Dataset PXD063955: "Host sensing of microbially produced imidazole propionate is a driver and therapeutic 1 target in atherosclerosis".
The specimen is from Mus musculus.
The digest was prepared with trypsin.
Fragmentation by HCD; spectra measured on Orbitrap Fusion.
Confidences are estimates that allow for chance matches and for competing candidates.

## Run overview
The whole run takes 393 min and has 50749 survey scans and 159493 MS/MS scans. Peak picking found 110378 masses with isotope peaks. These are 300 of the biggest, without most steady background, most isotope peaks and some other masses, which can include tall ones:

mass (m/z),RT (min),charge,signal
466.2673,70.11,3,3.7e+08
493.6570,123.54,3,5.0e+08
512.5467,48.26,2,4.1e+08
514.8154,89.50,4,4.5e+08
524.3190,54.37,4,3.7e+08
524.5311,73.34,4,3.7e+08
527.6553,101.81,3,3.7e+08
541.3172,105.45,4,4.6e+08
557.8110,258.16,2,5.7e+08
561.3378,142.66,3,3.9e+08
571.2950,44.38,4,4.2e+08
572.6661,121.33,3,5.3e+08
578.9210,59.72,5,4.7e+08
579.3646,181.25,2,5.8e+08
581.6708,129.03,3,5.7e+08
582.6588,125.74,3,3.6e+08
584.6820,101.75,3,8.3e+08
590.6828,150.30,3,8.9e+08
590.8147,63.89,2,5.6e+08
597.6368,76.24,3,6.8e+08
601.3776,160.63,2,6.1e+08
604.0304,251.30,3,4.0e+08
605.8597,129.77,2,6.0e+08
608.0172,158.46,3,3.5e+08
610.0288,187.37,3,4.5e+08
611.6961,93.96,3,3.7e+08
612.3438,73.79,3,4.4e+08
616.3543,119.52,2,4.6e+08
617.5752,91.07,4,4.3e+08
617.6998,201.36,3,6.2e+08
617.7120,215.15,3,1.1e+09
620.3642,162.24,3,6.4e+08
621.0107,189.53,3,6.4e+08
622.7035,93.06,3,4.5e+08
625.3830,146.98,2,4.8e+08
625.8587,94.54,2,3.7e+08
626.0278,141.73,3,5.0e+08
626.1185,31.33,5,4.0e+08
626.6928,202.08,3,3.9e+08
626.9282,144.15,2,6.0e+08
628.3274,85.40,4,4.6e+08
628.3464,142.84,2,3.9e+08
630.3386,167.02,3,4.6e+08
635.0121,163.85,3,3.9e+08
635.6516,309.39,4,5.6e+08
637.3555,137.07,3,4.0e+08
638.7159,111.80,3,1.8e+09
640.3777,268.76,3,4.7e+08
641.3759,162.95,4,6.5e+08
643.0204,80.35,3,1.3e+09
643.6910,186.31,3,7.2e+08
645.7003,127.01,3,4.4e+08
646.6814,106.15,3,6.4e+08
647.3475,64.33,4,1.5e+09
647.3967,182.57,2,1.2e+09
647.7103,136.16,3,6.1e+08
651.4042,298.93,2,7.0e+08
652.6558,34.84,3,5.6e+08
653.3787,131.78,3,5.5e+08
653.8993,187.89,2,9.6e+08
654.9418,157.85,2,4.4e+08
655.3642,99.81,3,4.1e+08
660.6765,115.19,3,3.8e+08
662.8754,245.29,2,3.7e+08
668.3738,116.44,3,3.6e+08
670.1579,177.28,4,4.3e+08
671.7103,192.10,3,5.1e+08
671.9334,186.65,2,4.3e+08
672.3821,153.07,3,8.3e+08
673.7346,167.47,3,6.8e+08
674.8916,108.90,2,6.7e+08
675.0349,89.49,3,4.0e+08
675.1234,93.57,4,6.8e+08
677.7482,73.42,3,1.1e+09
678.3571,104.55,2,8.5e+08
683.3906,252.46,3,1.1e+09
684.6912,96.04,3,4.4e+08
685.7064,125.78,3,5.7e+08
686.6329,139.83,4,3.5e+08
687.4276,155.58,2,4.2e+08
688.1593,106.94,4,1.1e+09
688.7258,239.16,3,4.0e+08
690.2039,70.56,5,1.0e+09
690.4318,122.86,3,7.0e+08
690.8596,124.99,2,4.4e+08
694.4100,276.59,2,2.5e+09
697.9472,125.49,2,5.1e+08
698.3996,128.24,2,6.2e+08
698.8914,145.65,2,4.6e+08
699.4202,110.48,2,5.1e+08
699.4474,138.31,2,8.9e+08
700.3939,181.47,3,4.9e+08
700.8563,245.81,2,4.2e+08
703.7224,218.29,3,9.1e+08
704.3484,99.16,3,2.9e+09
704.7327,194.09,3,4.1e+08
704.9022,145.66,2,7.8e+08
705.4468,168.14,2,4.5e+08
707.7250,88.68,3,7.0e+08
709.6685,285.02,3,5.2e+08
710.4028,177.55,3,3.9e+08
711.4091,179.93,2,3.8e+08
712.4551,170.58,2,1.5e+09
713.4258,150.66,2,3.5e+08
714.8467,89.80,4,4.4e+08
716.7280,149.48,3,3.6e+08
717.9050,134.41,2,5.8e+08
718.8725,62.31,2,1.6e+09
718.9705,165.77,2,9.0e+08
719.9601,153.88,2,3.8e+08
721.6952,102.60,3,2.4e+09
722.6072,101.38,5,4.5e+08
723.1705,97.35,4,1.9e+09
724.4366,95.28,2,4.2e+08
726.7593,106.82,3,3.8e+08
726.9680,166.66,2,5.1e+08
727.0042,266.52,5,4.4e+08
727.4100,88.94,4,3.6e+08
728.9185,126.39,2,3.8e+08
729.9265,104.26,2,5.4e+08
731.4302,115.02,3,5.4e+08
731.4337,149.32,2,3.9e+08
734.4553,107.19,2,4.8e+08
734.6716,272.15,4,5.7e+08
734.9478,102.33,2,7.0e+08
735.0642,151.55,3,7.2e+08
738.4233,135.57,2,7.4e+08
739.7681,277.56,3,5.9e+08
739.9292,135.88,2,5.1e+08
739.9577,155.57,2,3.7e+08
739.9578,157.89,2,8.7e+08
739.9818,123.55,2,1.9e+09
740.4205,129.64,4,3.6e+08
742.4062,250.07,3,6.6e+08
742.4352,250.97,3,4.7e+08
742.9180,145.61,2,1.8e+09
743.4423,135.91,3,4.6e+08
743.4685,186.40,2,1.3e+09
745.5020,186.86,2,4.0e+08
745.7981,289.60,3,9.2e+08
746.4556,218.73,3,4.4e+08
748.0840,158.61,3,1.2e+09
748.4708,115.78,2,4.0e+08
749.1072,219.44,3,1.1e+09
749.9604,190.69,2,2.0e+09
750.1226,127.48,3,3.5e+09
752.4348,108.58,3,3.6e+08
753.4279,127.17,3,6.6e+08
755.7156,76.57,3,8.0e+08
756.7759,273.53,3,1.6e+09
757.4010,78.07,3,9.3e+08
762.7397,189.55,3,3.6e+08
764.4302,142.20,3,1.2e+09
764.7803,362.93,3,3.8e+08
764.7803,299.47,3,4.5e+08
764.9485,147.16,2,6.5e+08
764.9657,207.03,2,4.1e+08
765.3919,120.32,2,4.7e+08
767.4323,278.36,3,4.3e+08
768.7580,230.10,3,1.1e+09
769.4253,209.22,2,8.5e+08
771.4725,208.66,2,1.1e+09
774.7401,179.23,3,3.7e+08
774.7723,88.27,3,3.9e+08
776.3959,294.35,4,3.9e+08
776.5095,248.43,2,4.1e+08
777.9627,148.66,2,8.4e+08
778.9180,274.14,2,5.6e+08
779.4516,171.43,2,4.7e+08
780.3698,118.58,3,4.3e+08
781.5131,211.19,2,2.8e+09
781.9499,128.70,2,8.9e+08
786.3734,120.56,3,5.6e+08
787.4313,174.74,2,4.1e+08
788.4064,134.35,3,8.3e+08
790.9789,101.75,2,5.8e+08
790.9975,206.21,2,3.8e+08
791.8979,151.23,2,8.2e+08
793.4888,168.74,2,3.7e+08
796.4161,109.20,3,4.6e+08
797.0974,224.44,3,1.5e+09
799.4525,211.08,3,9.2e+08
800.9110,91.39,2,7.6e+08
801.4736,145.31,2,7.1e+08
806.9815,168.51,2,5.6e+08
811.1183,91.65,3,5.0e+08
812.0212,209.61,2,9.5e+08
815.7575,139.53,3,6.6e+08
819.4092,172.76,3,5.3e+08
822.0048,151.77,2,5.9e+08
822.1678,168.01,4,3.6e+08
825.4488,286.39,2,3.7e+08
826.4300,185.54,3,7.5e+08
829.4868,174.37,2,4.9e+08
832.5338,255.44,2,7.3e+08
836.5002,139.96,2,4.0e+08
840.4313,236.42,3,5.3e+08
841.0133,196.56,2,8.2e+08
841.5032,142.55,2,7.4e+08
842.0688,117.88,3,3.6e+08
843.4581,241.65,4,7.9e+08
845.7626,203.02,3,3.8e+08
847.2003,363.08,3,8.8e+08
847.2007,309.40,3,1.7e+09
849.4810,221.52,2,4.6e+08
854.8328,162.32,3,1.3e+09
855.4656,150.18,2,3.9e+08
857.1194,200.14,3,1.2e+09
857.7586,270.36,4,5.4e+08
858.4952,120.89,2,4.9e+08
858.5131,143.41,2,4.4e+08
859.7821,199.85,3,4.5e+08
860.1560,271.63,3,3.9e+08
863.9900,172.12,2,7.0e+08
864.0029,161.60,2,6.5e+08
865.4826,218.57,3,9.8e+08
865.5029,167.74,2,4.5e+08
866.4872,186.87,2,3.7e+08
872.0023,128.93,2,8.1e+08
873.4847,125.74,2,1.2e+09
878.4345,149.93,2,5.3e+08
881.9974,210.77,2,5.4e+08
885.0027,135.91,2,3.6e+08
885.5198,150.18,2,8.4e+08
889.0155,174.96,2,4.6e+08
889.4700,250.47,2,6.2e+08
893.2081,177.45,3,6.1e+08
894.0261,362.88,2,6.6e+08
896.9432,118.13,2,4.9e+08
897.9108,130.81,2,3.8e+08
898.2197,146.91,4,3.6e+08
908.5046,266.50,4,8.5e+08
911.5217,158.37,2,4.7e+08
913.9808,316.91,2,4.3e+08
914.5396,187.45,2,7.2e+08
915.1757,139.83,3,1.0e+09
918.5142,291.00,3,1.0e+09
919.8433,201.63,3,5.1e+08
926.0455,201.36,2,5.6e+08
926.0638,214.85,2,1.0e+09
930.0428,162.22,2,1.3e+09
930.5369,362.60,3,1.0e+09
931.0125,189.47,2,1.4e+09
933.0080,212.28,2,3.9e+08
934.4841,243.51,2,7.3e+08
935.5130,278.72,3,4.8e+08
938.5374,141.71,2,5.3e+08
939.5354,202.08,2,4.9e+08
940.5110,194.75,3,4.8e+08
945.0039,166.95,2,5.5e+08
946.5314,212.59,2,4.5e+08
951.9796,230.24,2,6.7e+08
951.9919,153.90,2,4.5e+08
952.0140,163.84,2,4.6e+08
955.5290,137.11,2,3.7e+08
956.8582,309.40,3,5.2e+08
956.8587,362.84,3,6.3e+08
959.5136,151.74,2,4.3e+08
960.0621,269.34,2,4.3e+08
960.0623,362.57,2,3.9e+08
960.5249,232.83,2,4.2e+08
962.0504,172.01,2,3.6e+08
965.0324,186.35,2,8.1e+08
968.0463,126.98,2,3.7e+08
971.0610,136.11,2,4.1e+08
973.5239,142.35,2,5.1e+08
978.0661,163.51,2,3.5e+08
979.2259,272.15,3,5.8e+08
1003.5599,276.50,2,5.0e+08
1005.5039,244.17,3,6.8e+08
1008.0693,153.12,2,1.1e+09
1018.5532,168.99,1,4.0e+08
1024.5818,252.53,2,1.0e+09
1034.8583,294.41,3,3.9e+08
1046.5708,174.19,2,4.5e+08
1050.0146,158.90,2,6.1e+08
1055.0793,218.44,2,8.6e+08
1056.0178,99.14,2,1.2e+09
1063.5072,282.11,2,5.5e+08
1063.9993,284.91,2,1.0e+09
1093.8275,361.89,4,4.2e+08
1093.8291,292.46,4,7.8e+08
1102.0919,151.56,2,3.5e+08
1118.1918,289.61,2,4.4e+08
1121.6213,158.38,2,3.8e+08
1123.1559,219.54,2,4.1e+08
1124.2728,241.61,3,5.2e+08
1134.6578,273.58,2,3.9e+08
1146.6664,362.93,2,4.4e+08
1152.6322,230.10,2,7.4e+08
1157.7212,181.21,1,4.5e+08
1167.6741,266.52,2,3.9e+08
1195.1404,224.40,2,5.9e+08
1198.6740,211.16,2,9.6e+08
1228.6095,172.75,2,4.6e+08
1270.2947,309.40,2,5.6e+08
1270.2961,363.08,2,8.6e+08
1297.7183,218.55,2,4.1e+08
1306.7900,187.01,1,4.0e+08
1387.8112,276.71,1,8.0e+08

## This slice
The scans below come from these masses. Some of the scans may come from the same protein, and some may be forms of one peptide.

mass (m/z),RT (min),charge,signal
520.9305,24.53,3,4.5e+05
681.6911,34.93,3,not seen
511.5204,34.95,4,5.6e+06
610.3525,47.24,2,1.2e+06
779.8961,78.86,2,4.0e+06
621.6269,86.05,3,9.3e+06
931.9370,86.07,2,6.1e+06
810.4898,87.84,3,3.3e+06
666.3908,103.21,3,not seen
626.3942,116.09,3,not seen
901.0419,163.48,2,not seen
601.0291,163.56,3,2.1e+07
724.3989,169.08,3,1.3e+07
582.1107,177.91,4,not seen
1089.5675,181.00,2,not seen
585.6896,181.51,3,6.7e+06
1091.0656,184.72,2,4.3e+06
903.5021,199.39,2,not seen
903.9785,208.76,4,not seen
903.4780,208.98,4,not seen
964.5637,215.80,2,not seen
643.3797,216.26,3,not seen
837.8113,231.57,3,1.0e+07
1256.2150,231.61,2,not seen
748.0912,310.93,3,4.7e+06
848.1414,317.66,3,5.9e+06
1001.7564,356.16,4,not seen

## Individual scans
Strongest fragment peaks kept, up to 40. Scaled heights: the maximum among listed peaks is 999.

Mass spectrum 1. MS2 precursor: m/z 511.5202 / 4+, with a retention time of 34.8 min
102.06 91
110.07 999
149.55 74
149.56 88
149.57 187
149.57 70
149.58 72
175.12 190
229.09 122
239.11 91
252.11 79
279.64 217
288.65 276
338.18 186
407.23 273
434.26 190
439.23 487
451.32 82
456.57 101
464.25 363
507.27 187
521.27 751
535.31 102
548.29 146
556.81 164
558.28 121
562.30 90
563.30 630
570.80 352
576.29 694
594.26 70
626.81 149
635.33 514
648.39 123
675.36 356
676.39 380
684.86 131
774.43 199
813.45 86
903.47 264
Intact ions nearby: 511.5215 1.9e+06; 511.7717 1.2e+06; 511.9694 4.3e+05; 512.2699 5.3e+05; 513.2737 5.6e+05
Suggested sequence: [TMTpro]-EEIHNNVEVVHTYR
Posterior probability: 0.99
Alternative assignments: -
Fragment assignments:
175.12: y1
338.18: y2
439.23: y3
576.29: y4
288.65: y4^2+
675.36: y5
774.43: y6
903.47: y7
456.57: y11^3+
434.26: b1
563.30: b2
676.39: b3
813.45: b4
407.23: b4^2+
464.25: b5^2+
521.27: b6^2+
570.80: b7^2+
635.33: b8^2+
684.86: b9^2+
558.28: y4-18
279.64: y4-18^2+
562.30: b7-17^2+
626.81: b8-17^2+
535.31: a2
648.39: a3
229.09: internal NN
239.11: internal HT
252.11: internal HN
102.06: imm E
110.07: imm H

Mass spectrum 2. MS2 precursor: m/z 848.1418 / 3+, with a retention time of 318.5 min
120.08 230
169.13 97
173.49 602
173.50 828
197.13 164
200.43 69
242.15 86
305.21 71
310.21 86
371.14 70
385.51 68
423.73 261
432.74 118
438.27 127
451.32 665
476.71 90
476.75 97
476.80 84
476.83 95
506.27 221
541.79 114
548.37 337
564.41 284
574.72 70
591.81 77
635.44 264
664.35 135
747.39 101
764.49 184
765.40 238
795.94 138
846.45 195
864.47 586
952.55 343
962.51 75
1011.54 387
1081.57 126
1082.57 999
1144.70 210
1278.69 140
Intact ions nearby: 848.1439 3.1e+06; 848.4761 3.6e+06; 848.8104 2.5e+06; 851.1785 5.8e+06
Suggested sequence: [TMTpro]-ETETVFAPVIQAGMEALK[TMTpro]
Posterior probability: 0.99
Alternative assignments: -
Fragment assignments:
451.32: y1
564.41: y2
635.44: y3
764.49: y4
952.55: y6
664.35: b3
765.40: b4
864.47: b5
1011.54: b6
1082.57: b7
1278.69: b9
747.39: b4-18
846.45: b5-18
169.13: internal PV-28
197.13: internal PV
242.15: internal IQ
310.21: internal PVI
438.27: internal PVIQ
120.08: imm F
305.21: cleaved tag

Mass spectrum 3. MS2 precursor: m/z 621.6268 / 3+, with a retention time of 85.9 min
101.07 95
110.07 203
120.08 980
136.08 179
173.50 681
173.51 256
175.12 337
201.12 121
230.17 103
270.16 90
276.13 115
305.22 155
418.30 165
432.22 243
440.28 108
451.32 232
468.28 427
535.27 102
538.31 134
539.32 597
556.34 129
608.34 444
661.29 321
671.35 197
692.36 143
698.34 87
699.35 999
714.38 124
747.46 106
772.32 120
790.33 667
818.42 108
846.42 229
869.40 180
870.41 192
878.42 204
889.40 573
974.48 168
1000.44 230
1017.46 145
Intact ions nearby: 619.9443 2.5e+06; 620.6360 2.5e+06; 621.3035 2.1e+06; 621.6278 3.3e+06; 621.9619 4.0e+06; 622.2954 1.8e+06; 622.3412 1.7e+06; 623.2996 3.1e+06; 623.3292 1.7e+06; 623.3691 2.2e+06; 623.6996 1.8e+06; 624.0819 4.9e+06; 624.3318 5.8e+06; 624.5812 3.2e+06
Suggested sequence: [TMTpro]-YAC[Carbamidomethyl]FQVENDQER
Posterior probability: 0.99
Alternative assignments: -
Fragment assignments:
175.12: y1
432.22: y3
661.29: y5
790.33: y6
889.40: y7
1017.46: y8
468.28: b1
539.32: b2
699.35: b3
846.42: b4
974.48: b5
772.32: y6-18
1000.44: y8-17
440.28: a1
671.35: a3
818.42: a4
276.13: internal FQ
101.07: imm Q
120.08: imm F
136.08: imm Y
305.22: cleaved tag

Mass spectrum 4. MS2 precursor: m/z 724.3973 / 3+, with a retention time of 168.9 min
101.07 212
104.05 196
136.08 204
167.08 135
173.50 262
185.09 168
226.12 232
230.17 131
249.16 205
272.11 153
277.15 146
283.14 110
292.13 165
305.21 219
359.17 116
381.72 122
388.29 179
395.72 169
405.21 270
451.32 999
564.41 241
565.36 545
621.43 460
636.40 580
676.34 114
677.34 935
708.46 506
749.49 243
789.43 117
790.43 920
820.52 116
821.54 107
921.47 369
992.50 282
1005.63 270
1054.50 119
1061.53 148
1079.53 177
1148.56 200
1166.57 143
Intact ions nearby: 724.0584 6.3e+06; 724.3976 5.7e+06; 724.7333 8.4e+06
Suggested sequence: [TMTpro]-EQDIMASSPSLSGIK[TMTpro]
Posterior probability: 0.99
Alternative assignments: -
Fragment assignments:
451.32: y1
564.41: y2
621.43: y3
708.46: y4
821.54: y5
1005.63: y7
677.34: b3
790.43: b4
921.47: b5
992.50: b6
1079.53: b7
1166.57: b8
1061.53: b7-18
1148.56: b8-18
167.08: internal SP-18
185.09: internal SP
101.07: imm Q
104.05: imm M
305.21: cleaved tag

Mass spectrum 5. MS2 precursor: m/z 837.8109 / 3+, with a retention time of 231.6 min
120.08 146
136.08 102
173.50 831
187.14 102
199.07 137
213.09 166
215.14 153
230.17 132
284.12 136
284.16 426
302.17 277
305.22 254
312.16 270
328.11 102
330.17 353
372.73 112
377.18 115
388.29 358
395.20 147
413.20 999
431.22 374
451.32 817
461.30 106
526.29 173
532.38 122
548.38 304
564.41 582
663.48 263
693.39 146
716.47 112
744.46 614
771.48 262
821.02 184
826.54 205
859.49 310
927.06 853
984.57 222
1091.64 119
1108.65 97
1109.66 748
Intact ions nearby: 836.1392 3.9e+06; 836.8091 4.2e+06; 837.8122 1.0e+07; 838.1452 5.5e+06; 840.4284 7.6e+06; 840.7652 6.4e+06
Suggested sequence: [Acetyl]-SSITIDPDVK[TMTpro]PGEYVIK[TMTpro]
Posterior probability: 0.99
Alternative assignments: -
Fragment assignments:
451.32: y1
564.41: y2
663.48: y3
826.54: y4
1109.66: y7
771.48: y8^2+
821.02: y9^2+
927.06: y11^2+
984.57: y12^2+
1091.64: y14^2+
330.17: b3
431.22: b4
199.07: b2-18
312.16: b3-18
413.20: b4-18
526.29: b5-18
302.17: a3
187.14: internal IT-28
213.09: internal DP
215.14: internal IT
284.12: internal PGE
328.11: internal DPD
532.38: internal VK[TMTpro]
744.46: internal PDVK[TMTpro]
136.08: imm Y
305.22: cleaved tag

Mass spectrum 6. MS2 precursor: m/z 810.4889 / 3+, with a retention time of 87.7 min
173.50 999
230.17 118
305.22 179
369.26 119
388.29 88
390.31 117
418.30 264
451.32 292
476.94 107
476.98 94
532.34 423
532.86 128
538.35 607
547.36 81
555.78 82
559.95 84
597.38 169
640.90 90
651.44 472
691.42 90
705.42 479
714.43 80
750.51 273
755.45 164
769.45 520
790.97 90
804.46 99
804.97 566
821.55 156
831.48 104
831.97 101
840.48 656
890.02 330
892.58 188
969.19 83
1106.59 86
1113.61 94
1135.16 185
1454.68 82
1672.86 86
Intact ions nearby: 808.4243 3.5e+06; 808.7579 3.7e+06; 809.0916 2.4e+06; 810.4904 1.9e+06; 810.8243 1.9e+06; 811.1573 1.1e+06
Suggested sequence: [TMTpro]-K[TMTpro]QGGITSEQAAVISK[TMTpro]
Posterior probability: 0.99
Alternative assignments: -
Fragment assignments:
451.32: y1
538.35: y2
651.44: y3
750.51: y4
821.55: y5
892.58: y6
369.26: b1^2+
597.38: b6^2+
640.90: b7^2+
705.42: b8^2+
769.45: b9^2+
804.97: b10^2+
840.48: b11^2+
890.02: b12^2+
831.48: b11-18^2+
831.97: b11-17^2+
305.22: cleaved tag

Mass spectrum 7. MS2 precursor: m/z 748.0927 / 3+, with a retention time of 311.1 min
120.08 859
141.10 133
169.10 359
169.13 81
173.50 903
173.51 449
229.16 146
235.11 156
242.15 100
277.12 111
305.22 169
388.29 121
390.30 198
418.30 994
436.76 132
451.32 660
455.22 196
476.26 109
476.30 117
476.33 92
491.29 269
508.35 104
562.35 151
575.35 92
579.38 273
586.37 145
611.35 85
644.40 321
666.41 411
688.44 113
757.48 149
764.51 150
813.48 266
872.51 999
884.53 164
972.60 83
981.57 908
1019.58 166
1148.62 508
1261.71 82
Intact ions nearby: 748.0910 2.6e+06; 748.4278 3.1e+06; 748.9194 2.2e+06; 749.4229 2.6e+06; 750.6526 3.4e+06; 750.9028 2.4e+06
Suggested sequence: [TMTpro]-IPELDFEIPAFSQK[TMTpro]
Posterior probability: 0.99
Alternative assignments: -
Fragment assignments:
451.32: y1
579.38: y2
666.41: y3
813.48: y4
884.53: y5
981.57: y6
491.29: y6^2+
418.30: b1
644.40: b3
757.48: b4
872.51: b5
1019.58: b6
1148.62: b7
1261.71: b8
562.35: y2-17
390.30: a1
141.10: internal PA-28
169.10: internal PA
235.11: internal FS
277.12: internal FE
455.22: internal PELD
120.08: imm F
305.22: cleaved tag

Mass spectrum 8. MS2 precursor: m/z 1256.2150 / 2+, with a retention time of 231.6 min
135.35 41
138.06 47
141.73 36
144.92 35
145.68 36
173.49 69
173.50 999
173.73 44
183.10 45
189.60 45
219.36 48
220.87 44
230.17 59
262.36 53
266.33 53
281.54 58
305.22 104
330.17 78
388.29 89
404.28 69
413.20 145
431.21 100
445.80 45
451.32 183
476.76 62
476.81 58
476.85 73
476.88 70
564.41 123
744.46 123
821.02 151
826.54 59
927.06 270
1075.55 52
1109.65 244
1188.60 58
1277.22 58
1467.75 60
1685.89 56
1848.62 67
The same neutral mass as scan 5, in a different charge state and at about the same time. Shared peaks include scan 5's b3, b4, y1, y2, y4, y7, y9^2+ and y11^2+.
Suggested sequence: [Acetyl]-SSITIDPDVK[TMTpro]PGEYVIK[TMTpro]
Posterior probability: 0.99
Alternative assignments: -
Fragment assignments:
451.32: y1
564.41: y2
826.54: y4
1109.65: y7
821.02: y9^2+
927.06: y11^2+
330.17: b3
431.21: b4
1685.89: b13
413.20: b4-18
744.46: internal PDVK[TMTpro]
305.22: cleaved tag

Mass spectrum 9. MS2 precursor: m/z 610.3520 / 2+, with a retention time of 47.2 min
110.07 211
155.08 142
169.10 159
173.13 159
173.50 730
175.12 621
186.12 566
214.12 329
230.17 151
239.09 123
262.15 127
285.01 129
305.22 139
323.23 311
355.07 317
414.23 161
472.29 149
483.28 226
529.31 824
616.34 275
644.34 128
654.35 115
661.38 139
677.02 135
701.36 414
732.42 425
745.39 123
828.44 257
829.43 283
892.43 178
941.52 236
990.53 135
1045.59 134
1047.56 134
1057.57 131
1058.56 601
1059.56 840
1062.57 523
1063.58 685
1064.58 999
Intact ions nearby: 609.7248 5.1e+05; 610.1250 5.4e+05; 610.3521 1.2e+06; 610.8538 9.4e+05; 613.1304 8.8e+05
Suggested sequence: [TMTpro]-AVEGAIAER
Posterior probability: 0.90
Alternative assignments: -
Fragment assignments:
175.12: y1
616.34: y6
745.39: y7
661.38: b4
732.42: b5
1045.59: b8
305.22: cleaved tag

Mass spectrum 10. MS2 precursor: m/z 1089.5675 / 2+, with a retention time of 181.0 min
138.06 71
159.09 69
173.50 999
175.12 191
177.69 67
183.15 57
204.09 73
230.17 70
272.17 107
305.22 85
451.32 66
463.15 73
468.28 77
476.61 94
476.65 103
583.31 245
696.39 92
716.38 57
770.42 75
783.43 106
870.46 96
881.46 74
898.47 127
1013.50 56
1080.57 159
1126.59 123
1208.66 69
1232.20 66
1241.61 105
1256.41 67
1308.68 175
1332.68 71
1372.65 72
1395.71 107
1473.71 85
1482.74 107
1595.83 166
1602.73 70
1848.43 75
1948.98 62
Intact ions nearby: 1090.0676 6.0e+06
Suggested sequence: [TMTpro]-YDLSSPIQTTSTLYER
Posterior probability: 0.99
Alternative assignments: -
Fragment assignments:
175.12: y1
1308.68: y11
1395.71: y12
1482.74: y13
1595.83: y14
468.28: b1
583.31: b2
696.39: b3
783.43: b4
870.46: b5
1208.66: b8
305.22: cleaved tag

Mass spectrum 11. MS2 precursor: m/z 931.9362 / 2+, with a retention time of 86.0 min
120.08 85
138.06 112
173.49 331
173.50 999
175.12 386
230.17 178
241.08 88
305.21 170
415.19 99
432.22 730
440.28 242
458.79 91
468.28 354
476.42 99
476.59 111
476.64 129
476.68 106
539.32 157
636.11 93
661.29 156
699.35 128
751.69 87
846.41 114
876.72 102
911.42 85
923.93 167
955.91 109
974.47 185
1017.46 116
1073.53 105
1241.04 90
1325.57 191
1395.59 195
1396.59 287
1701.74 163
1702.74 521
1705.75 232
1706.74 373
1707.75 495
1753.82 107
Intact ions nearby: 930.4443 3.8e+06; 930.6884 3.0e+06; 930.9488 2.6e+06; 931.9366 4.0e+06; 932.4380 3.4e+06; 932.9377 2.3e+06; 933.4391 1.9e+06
Same neutral mass as scan 3, in a different charge state and at about the same time. Shared peaks include scan 3's b2, b3, b4, b5, y1, y3, y5 and y8.
Suggested sequence: [TMTpro]-YAC[Carbamidomethyl]FQVENDQER
Posterior probability: 0.99
Alternative assignments: -
Fragment assignments:
175.12: y1
432.22: y3
661.29: y5
1017.46: y8
1395.59: y11
468.28: b1
539.32: b2
699.35: b3
846.41: b4
974.47: b5
415.19: y3-17
440.28: a1
120.08: imm F
305.21: cleaved tag
1396.59: y11 isotope

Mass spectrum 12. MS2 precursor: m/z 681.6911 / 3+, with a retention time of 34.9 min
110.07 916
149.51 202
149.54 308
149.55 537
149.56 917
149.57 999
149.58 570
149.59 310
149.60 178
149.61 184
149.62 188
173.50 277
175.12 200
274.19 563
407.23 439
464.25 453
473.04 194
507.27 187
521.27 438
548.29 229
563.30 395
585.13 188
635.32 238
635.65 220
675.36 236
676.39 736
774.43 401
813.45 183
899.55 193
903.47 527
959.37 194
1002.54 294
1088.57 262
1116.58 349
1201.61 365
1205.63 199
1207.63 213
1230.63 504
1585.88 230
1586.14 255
Same neutral mass as scan 1, in a different charge state and at about the same time. Shared peaks include that scan's b4^2+, b5^2+, b6^2+, b8^2+, y1, y5, y6 and y7.
Suggested sequence: [TMTpro]-EEIHNNVEVVHTYR
Posterior probability: 0.99
Alternative assignments: -
Fragment assignments:
175.12: y1
675.36: y5
774.43: y6
903.47: y7
1002.54: y8
1116.58: y9
1230.63: y10
563.30: b2
676.39: b3
407.23: b4^2+
464.25: b5^2+
521.27: b6^2+
635.32: b8^2+
110.07: imm H

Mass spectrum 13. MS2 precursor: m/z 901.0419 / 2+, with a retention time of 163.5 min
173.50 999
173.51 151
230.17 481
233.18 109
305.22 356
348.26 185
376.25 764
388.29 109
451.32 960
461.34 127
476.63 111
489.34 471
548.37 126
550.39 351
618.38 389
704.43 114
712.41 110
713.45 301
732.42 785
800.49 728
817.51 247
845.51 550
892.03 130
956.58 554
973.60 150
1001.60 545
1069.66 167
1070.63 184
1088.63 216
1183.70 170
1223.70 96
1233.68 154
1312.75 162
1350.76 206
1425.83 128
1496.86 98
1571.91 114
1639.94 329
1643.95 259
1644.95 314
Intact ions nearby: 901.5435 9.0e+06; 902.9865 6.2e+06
Suggested sequence: [TMTpro]-AIENLGVSYVK[TMTpro]
Posterior probability: 0.99
Alternative assignments: -
Fragment assignments:
451.32: y1
550.39: y2
713.45: y3
800.49: y4
956.58: y6
1069.66: y7
1183.70: y8
1312.75: y9
1425.83: y10
376.25: b1
489.34: b2
618.38: b3
732.42: b4
845.51: b5
1001.60: b7
1088.63: b8
1350.76: b10
1070.63: b8-18
1233.68: b9-18
348.26: a1
461.34: a2
704.43: a4
817.51: a5
973.60: a7
305.22: cleaved tag

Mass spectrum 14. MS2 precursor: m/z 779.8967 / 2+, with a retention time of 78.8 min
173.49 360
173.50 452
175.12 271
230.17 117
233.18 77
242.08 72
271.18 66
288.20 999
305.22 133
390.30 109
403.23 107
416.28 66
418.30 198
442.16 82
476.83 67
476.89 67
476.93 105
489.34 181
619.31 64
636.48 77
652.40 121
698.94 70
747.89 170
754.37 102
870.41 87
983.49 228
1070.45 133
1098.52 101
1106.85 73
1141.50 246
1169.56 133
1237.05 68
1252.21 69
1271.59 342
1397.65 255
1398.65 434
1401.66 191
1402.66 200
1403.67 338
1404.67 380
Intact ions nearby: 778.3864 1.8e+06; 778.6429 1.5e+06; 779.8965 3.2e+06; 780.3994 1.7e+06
Suggested sequence: [TMTpro]-LAYC[Carbamidomethyl]QSEDLR
Posterior probability: 0.99
Alternative assignments: -
Fragment assignments:
175.12: y1
288.20: y2
403.23: y3
619.31: y5
1070.45: y8
1141.50: y9
418.30: b1
489.34: b2
652.40: b3
1271.59: b8
271.18: y2-17
390.30: a1
305.22: cleaved tag

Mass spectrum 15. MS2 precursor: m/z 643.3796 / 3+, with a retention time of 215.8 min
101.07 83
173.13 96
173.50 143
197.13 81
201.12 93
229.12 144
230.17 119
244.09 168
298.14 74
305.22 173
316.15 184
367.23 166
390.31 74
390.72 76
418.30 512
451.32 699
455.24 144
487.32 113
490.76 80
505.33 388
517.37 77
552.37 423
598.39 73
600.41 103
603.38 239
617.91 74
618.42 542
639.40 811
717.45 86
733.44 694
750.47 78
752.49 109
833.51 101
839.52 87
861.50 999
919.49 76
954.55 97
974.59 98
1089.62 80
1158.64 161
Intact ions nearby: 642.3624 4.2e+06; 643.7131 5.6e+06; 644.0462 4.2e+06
Suggested sequence: [TMTpro]-ISLDQIDSLSTK[TMTpro]
Posterior probability: 0.99
Alternative assignments: -
Fragment assignments:
451.32: y1
552.37: y2
639.40: y3
752.49: y4
839.52: y5
954.55: y6
418.30: b1
505.33: b2
618.42: b3
733.44: b4
861.50: b5
974.59: b6
1089.62: b7
487.32: b2-18
600.41: b3-18
1158.64: b8-18
390.31: a1
833.51: a5
173.13: internal SL-28
201.12: internal SL
229.12: internal LD
244.09: internal DQ
298.14: internal SLD-18
316.15: internal SLD
101.07: imm Q
305.22: cleaved tag

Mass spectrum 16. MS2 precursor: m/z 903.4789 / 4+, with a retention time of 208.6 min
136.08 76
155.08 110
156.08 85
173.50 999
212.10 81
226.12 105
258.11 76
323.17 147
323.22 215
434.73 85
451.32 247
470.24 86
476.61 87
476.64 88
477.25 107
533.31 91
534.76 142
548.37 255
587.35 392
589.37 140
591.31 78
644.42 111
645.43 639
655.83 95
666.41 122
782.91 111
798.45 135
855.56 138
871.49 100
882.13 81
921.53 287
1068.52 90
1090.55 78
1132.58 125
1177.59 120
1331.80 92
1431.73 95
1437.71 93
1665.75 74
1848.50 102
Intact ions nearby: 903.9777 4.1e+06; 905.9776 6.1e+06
Suggested sequence: [TMTpro]-GPQPNYESPYPGAPTFGSQPGPPQPLPPK[TMTpro]
Posterior probability: 0.90
Alternative assignments: -
Fragment assignments:
451.32: y1
548.37: y2
645.43: y3
323.22: y3^2+
855.56: y5
589.37: y8^2+
1331.80: y10
666.41: y10^2+
587.35: b3
798.45: b5
1090.55: b7
1177.59: b8
1437.71: b10
155.08: internal PG
212.10: internal PN
226.12: internal PQ
323.17: internal PQP
477.25: internal PGPPQ
533.31: internal PPQPL
136.08: imm Y

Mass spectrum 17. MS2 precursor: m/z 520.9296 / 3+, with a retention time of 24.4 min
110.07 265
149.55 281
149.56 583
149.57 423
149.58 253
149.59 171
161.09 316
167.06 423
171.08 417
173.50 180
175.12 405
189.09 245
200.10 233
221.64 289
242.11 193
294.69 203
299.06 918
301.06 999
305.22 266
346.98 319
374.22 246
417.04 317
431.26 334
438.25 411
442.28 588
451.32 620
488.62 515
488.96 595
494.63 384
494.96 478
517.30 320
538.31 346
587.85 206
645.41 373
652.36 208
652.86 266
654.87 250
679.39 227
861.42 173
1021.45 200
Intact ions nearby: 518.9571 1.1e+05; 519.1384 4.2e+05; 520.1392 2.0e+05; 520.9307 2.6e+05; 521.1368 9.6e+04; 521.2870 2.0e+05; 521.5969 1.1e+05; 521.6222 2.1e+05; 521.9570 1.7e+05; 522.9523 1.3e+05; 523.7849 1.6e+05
Suggested sequence: [TMTpro]-HVC[Carbamidomethyl]EELDAQR
Posterior probability: 0.90
Alternative assignments: -
Fragment assignments:
175.12: y1
374.22: y3
442.28: b1
221.64: b1^2+
110.07: imm H
305.22: cleaved tag

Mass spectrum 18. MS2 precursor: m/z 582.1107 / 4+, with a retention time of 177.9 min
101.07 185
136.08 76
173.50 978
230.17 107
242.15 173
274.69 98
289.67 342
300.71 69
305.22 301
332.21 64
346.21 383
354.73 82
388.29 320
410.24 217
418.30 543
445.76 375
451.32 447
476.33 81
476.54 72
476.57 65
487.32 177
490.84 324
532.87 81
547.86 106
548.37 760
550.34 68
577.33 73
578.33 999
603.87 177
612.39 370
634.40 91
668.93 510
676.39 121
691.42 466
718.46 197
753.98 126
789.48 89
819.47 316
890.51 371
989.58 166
Suggested sequence: [TMTpro]-IC[Carbamidomethyl]IQAVLQDK[TMTpro]PK[TMTpro]
Posterior probability: 0.99
Alternative assignments: -
Fragment assignments:
451.32: y1
548.37: y2
274.69: y2^2+
490.84: y3^2+
612.39: y5^2+
668.93: y6^2+
718.46: y7^2+
753.98: y8^2+
418.30: b1
578.33: b2
691.42: b3
819.47: b4
890.51: b5
989.58: b6
603.87: y5-17^2+
550.34: a2
242.15: internal IQ
676.39: internal QDK[TMTpro]
789.48: internal LQDK[TMTpro]
101.07: imm Q
305.22: cleaved tag

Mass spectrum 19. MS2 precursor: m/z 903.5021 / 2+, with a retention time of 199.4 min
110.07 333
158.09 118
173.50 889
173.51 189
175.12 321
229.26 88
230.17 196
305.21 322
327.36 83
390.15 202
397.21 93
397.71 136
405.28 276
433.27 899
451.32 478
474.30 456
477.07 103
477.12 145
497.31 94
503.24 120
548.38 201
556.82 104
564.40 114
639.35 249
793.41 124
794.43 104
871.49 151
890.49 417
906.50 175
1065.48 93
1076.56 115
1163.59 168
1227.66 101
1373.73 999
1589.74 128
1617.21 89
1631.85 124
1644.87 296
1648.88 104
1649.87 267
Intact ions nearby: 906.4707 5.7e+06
Suggested sequence: [TMTpro]-QPLSADTLSDVLSR
Posterior probability: 0.85
Alternative assignments: -
Fragment assignments:
175.12: y1
474.30: y4
890.49: y8
1076.56: y10
1163.59: y11
1373.73: y13
433.27: b1
158.09: y1-17
405.28: a1
305.21: cleaved tag

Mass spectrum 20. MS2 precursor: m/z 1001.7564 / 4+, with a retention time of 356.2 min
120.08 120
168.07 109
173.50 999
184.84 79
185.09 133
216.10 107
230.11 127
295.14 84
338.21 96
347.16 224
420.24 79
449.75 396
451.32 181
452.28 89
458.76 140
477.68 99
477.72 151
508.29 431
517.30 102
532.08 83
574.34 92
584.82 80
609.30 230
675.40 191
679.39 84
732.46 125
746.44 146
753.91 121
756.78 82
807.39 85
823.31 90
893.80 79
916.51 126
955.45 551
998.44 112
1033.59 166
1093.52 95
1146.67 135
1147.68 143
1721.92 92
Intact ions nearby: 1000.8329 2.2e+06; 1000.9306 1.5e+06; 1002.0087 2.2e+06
Suggested sequence: [TMTpro]-AEAVATSVLTQMADQSTEPALSQIVMAPPSQAQPSGS as its M+1 isotope
Posterior probability: 0.60
Alternative assignments: -
Fragment assignments:
347.16: y4
955.45: y10
675.40: b4
746.44: b5
1033.59: b8
1146.67: b9
916.51: b7-18
609.30: internal PPSQAQ
1147.68: b9 isotope

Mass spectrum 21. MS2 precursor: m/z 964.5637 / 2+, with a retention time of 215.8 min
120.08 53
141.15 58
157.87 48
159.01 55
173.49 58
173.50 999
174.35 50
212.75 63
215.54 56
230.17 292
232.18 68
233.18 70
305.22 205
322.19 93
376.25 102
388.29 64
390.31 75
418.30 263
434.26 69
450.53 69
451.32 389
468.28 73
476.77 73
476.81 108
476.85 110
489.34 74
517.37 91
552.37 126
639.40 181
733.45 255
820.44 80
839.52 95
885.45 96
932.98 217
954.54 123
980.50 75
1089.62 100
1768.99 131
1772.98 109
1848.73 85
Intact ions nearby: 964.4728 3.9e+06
The same neutral mass as scan 15, in a different charge state and at about the same time. Shared peaks include that scan's b1, b4, b7, y1, y2, y3, y5 and y6.
Suggested sequence: [TMTpro]-ISLDQIDSLSTK[TMTpro]
Posterior probability: 0.99
Alternative assignments: -
Fragment assignments:
451.32: y1
552.37: y2
639.40: y3
839.52: y5
954.54: y6
418.30: b1
733.45: b4
1089.62: b7
390.31: a1
305.22: cleaved tag

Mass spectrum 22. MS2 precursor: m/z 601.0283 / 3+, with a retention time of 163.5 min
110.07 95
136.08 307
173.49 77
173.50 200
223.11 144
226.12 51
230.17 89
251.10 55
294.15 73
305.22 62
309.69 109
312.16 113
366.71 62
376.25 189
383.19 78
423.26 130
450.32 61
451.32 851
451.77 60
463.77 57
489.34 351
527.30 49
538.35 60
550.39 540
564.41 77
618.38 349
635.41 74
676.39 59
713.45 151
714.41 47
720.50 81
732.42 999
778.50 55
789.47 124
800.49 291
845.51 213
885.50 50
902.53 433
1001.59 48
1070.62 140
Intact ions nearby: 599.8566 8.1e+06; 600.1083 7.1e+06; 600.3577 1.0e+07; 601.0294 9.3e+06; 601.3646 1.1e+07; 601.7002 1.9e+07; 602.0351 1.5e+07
The same neutral mass as scan 13, at another charge and at about the same time. Shared peaks include that scan's b3, b4, b5, b7, y1, y2, y3 and y4.
Suggested sequence: [TMTpro]-AIENLGVSYVK[TMTpro]
Posterior probability: 0.99
Alternative assignments: -
Fragment assignments:
451.32: y1
550.39: y2
713.45: y3
800.49: y4
376.25: b1
489.34: b2
618.38: b3
732.42: b4
845.51: b5
902.53: b6
1001.59: b7
714.41: b4-18
885.50: b6-17
1070.62: b8-18
223.11: internal SY-28
251.10: internal SY
136.08: imm Y
305.22: cleaved tag

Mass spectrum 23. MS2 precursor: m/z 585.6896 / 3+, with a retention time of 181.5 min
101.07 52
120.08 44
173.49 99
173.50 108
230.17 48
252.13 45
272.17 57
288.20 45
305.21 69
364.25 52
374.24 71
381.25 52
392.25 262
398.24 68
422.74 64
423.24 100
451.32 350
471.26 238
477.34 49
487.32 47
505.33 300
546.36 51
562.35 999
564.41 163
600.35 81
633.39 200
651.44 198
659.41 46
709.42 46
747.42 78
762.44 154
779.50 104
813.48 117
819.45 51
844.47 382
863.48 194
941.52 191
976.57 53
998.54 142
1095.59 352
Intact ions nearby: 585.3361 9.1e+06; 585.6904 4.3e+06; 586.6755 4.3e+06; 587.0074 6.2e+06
Suggested sequence: [TMTpro]-SLQETIQSLK[TMTpro]
Posterior probability: 0.99
Alternative assignments: -
Fragment assignments:
451.32: y1
564.41: y2
651.44: y3
779.50: y4
392.25: b1
505.33: b2
633.39: b3
762.44: b4
863.48: b5
976.57: b6
381.25: y4-18^2+
487.32: b2-18
364.25: a1
477.34: a2
101.07: imm Q
305.21: cleaved tag
Probable second peptide in the scan: [TMTpro]-SLGPPGPPFNITPR [z=3] - y2 272.17, b3 562.35, y5 600.35, b4 659.41, y6 747.42, b6 813.48, y7 844.47, y8 941.52, y9 998.54, y10 1095.59

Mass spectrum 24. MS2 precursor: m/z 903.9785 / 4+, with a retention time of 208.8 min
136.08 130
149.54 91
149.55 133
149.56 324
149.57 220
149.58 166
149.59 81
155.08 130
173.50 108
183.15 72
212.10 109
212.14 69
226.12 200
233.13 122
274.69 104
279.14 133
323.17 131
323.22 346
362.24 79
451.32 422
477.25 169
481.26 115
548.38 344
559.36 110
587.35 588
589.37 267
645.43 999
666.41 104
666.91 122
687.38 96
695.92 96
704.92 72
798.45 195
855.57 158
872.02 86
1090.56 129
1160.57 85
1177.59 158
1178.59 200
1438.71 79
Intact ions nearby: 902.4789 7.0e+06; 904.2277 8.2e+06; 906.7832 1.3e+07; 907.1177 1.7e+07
Suggested sequence: [TMTpro]-GPQPNYESPYPGAPTFGSQPGPPQPLPPK[TMTpro] as its M+2 isotope
Posterior probability: 0.90
Alternative assignments: -
Fragment assignments:
451.32: y1
548.38: y2
274.69: y2^2+
645.43: y3
323.22: y3^2+
855.57: y5
589.37: y8^2+
666.41: y10^2+
362.24: b1
587.35: b3
798.45: b5
1090.56: b7
1177.59: b8
1160.57: b8-17
559.36: a3
155.08: internal PG
212.10: internal PN
226.12: internal PQ
323.17: internal PQP
477.25: internal PGPPQ
136.08: imm Y
666.91: y10^2+ isotope
1178.59: b8 isotope

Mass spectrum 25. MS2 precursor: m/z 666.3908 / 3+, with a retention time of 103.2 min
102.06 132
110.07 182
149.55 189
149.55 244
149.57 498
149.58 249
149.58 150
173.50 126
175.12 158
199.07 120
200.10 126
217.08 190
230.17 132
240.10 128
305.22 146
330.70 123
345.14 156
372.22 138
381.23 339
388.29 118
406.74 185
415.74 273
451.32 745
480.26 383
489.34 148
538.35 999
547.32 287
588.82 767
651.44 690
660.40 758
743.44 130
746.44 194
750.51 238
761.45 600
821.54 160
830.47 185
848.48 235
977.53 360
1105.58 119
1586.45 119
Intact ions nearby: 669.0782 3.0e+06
Relative to scan 6, the neutral mass is about 432.29 Da lighter. Recurring here: scan 6's y1, y2, y3, y4 and y5.
Suggested sequence: [TMTpro]-QGGITSEQAAVISK[TMTpro]
Posterior probability: 0.99
Alternative assignments: -
Fragment assignments:
451.32: y1
538.35: y2
651.44: y3
750.51: y4
821.54: y5
547.32: b3
660.40: b4
761.45: b5
848.48: b6
977.53: b7
1105.58: b8
743.44: b5-18
830.47: b6-18
199.07: internal SE-18
200.10: internal QA
217.08: internal SE
345.14: internal SEQ
102.06: imm E
305.22: cleaved tag

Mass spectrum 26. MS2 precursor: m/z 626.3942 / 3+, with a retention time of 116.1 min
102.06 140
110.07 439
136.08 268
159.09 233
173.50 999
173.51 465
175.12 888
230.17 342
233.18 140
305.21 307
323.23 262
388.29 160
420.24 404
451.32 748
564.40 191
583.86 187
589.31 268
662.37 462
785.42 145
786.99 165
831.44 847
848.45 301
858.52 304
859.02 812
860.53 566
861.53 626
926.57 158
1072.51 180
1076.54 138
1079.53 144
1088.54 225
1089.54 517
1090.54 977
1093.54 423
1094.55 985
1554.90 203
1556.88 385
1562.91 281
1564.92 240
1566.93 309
Suggested sequence: [TMTpro]-DK[TMTpro]VQSFLK[TMTpro]
Posterior probability: 0.90
Alternative assignments: -
Fragment assignments:
451.32: y1
564.40: y2
926.57: y5
420.24: b1
583.86: b5^2+
305.21: cleaved tag

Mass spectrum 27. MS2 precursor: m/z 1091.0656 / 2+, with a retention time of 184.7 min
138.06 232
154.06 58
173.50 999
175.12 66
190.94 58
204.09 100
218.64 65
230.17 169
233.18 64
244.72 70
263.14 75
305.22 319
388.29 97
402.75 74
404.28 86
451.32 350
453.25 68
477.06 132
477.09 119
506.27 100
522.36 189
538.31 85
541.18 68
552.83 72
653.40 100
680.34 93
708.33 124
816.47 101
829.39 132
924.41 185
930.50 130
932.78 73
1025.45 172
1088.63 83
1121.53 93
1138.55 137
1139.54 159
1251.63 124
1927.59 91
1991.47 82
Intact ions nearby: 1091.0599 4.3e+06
Suggested sequence: [TMTpro]-NC[Carbamidomethyl]ETDTLINYMAK[TMTpro]
Posterior probability: 0.99
Alternative assignments: -
Fragment assignments:
451.32: y1
522.36: y2
653.40: y3
816.47: y4
930.50: y5
708.33: b3
924.41: b5
1025.45: b6
1138.55: b7
1251.63: b8
680.34: a3
305.22: cleaved tag
1139.54: b7 isotope

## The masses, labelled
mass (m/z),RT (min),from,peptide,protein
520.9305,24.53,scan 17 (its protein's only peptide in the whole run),[TMTpro]-HVC[Carbamidomethyl]EELDAQR,Golga4 (rests on one peptide)
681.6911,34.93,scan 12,[TMTpro]-EEIHNNVEVVHTYR,Ndrg1
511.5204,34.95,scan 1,[TMTpro]-EEIHNNVEVVHTYR,Ndrg1
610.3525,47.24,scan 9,[TMTpro]-AVEGAIAER,Zpr1
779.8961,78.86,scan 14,[TMTpro]-LAYC[Carbamidomethyl]QSEDLR,Prim2
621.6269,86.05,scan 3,[TMTpro]-YAC[Carbamidomethyl]FQVENDQER,Sec24c
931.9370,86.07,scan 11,[TMTpro]-YAC[Carbamidomethyl]FQVENDQER,Sec24c
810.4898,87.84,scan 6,[TMTpro]-K[TMTpro]QGGITSEQAAVISK[TMTpro],Commd1
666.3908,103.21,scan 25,[TMTpro]-QGGITSEQAAVISK[TMTpro],Commd1
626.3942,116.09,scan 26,[TMTpro]-DK[TMTpro]VQSFLK[TMTpro],Prim2
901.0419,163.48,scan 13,[TMTpro]-AIENLGVSYVK[TMTpro],Prim2
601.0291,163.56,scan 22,[TMTpro]-AIENLGVSYVK[TMTpro],Prim2
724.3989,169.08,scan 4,[TMTpro]-EQDIMASSPSLSGIK[TMTpro],Prim2
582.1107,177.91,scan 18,[TMTpro]-IC[Carbamidomethyl]IQAVLQDK[TMTpro]PK[TMTpro],Tmem214
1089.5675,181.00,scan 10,[TMTpro]-YDLSSPIQTTSTLYER,Tmem214
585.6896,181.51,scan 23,[TMTpro]-SLQETIQSLK[TMTpro],Tmem214
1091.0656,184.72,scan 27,[TMTpro]-NC[Carbamidomethyl]ETDTLINYMAK[TMTpro],Sec24c
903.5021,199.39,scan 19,[TMTpro]-QPLSADTLSDVLSR,Fryl
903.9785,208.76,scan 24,[TMTpro]-GPQPNYESPYPGAPTFGSQPGPPQPLPPK[TMTpro] as its M+2 isotope,Sec24c
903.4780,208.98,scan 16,[TMTpro]-GPQPNYESPYPGAPTFGSQPGPPQPLPPK[TMTpro],Sec24c
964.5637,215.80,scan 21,[TMTpro]-ISLDQIDSLSTK[TMTpro],Prim2
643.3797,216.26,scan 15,[TMTpro]-ISLDQIDSLSTK[TMTpro],Prim2
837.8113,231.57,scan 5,[Acetyl]-SSITIDPDVK[TMTpro]PGEYVIK[TMTpro],Fryl
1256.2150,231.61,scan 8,[Acetyl]-SSITIDPDVK[TMTpro]PGEYVIK[TMTpro],Fryl
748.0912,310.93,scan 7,[TMTpro]-IPELDFEIPAFSQK[TMTpro],Zpr1
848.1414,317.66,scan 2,[TMTpro]-ETETVFAPVIQAGMEALK[TMTpro],Sec24c
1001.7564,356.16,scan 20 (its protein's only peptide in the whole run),[TMTpro]-AEAVATSVLTQMADQSTEPALSQIVMAPPSQAQPSGS as its M+1 isotope (uncertain),"Atf2, if the peptide is right (rests on one peptide)"

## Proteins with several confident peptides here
- Scans 2, 3, 11, 16, 24 and 27: 4 peptides of SEC24 homolog C, COPII coat complex component (Sec24c, G3X972). These scans cover residues 293-321, 616-633, 725-736 and 843-855 of its 1096 residues.
- Scans 4, 13, 14, 15, 21, 22 and 26: 5 peptides of DNA primase large subunit (Prim2, P33610). These scans cover residues 55-65, 108-117, 138-145, 163-177 and 271-282 of its 505 residues.
- Scans 5, 8 and 19: 2 peptides of FRY like transcription coactivator (Fryl, F8VQ05). These scans cover residues 2-18 and 1839-1852 of its 3007 residues.
- Scans 6 and 25: 2 peptides of COMM domain-containing protein 1 (Commd1, Q8K4M5). These scans cover residues 81-95 of its 188 residues.
- Scans 7 and 9: 2 peptides of Zinc finger protein ZPR1 (Zpr1, Q62384). These scans cover residues 127-140 and 166-174 of its 459 residues.
- Scans 10, 18 and 23: 3 peptides of Transmembrane protein 214 (Tmem214, Q8BM55). These scans cover residues 47-62, 221-232 and 435-444 of its 687 residues.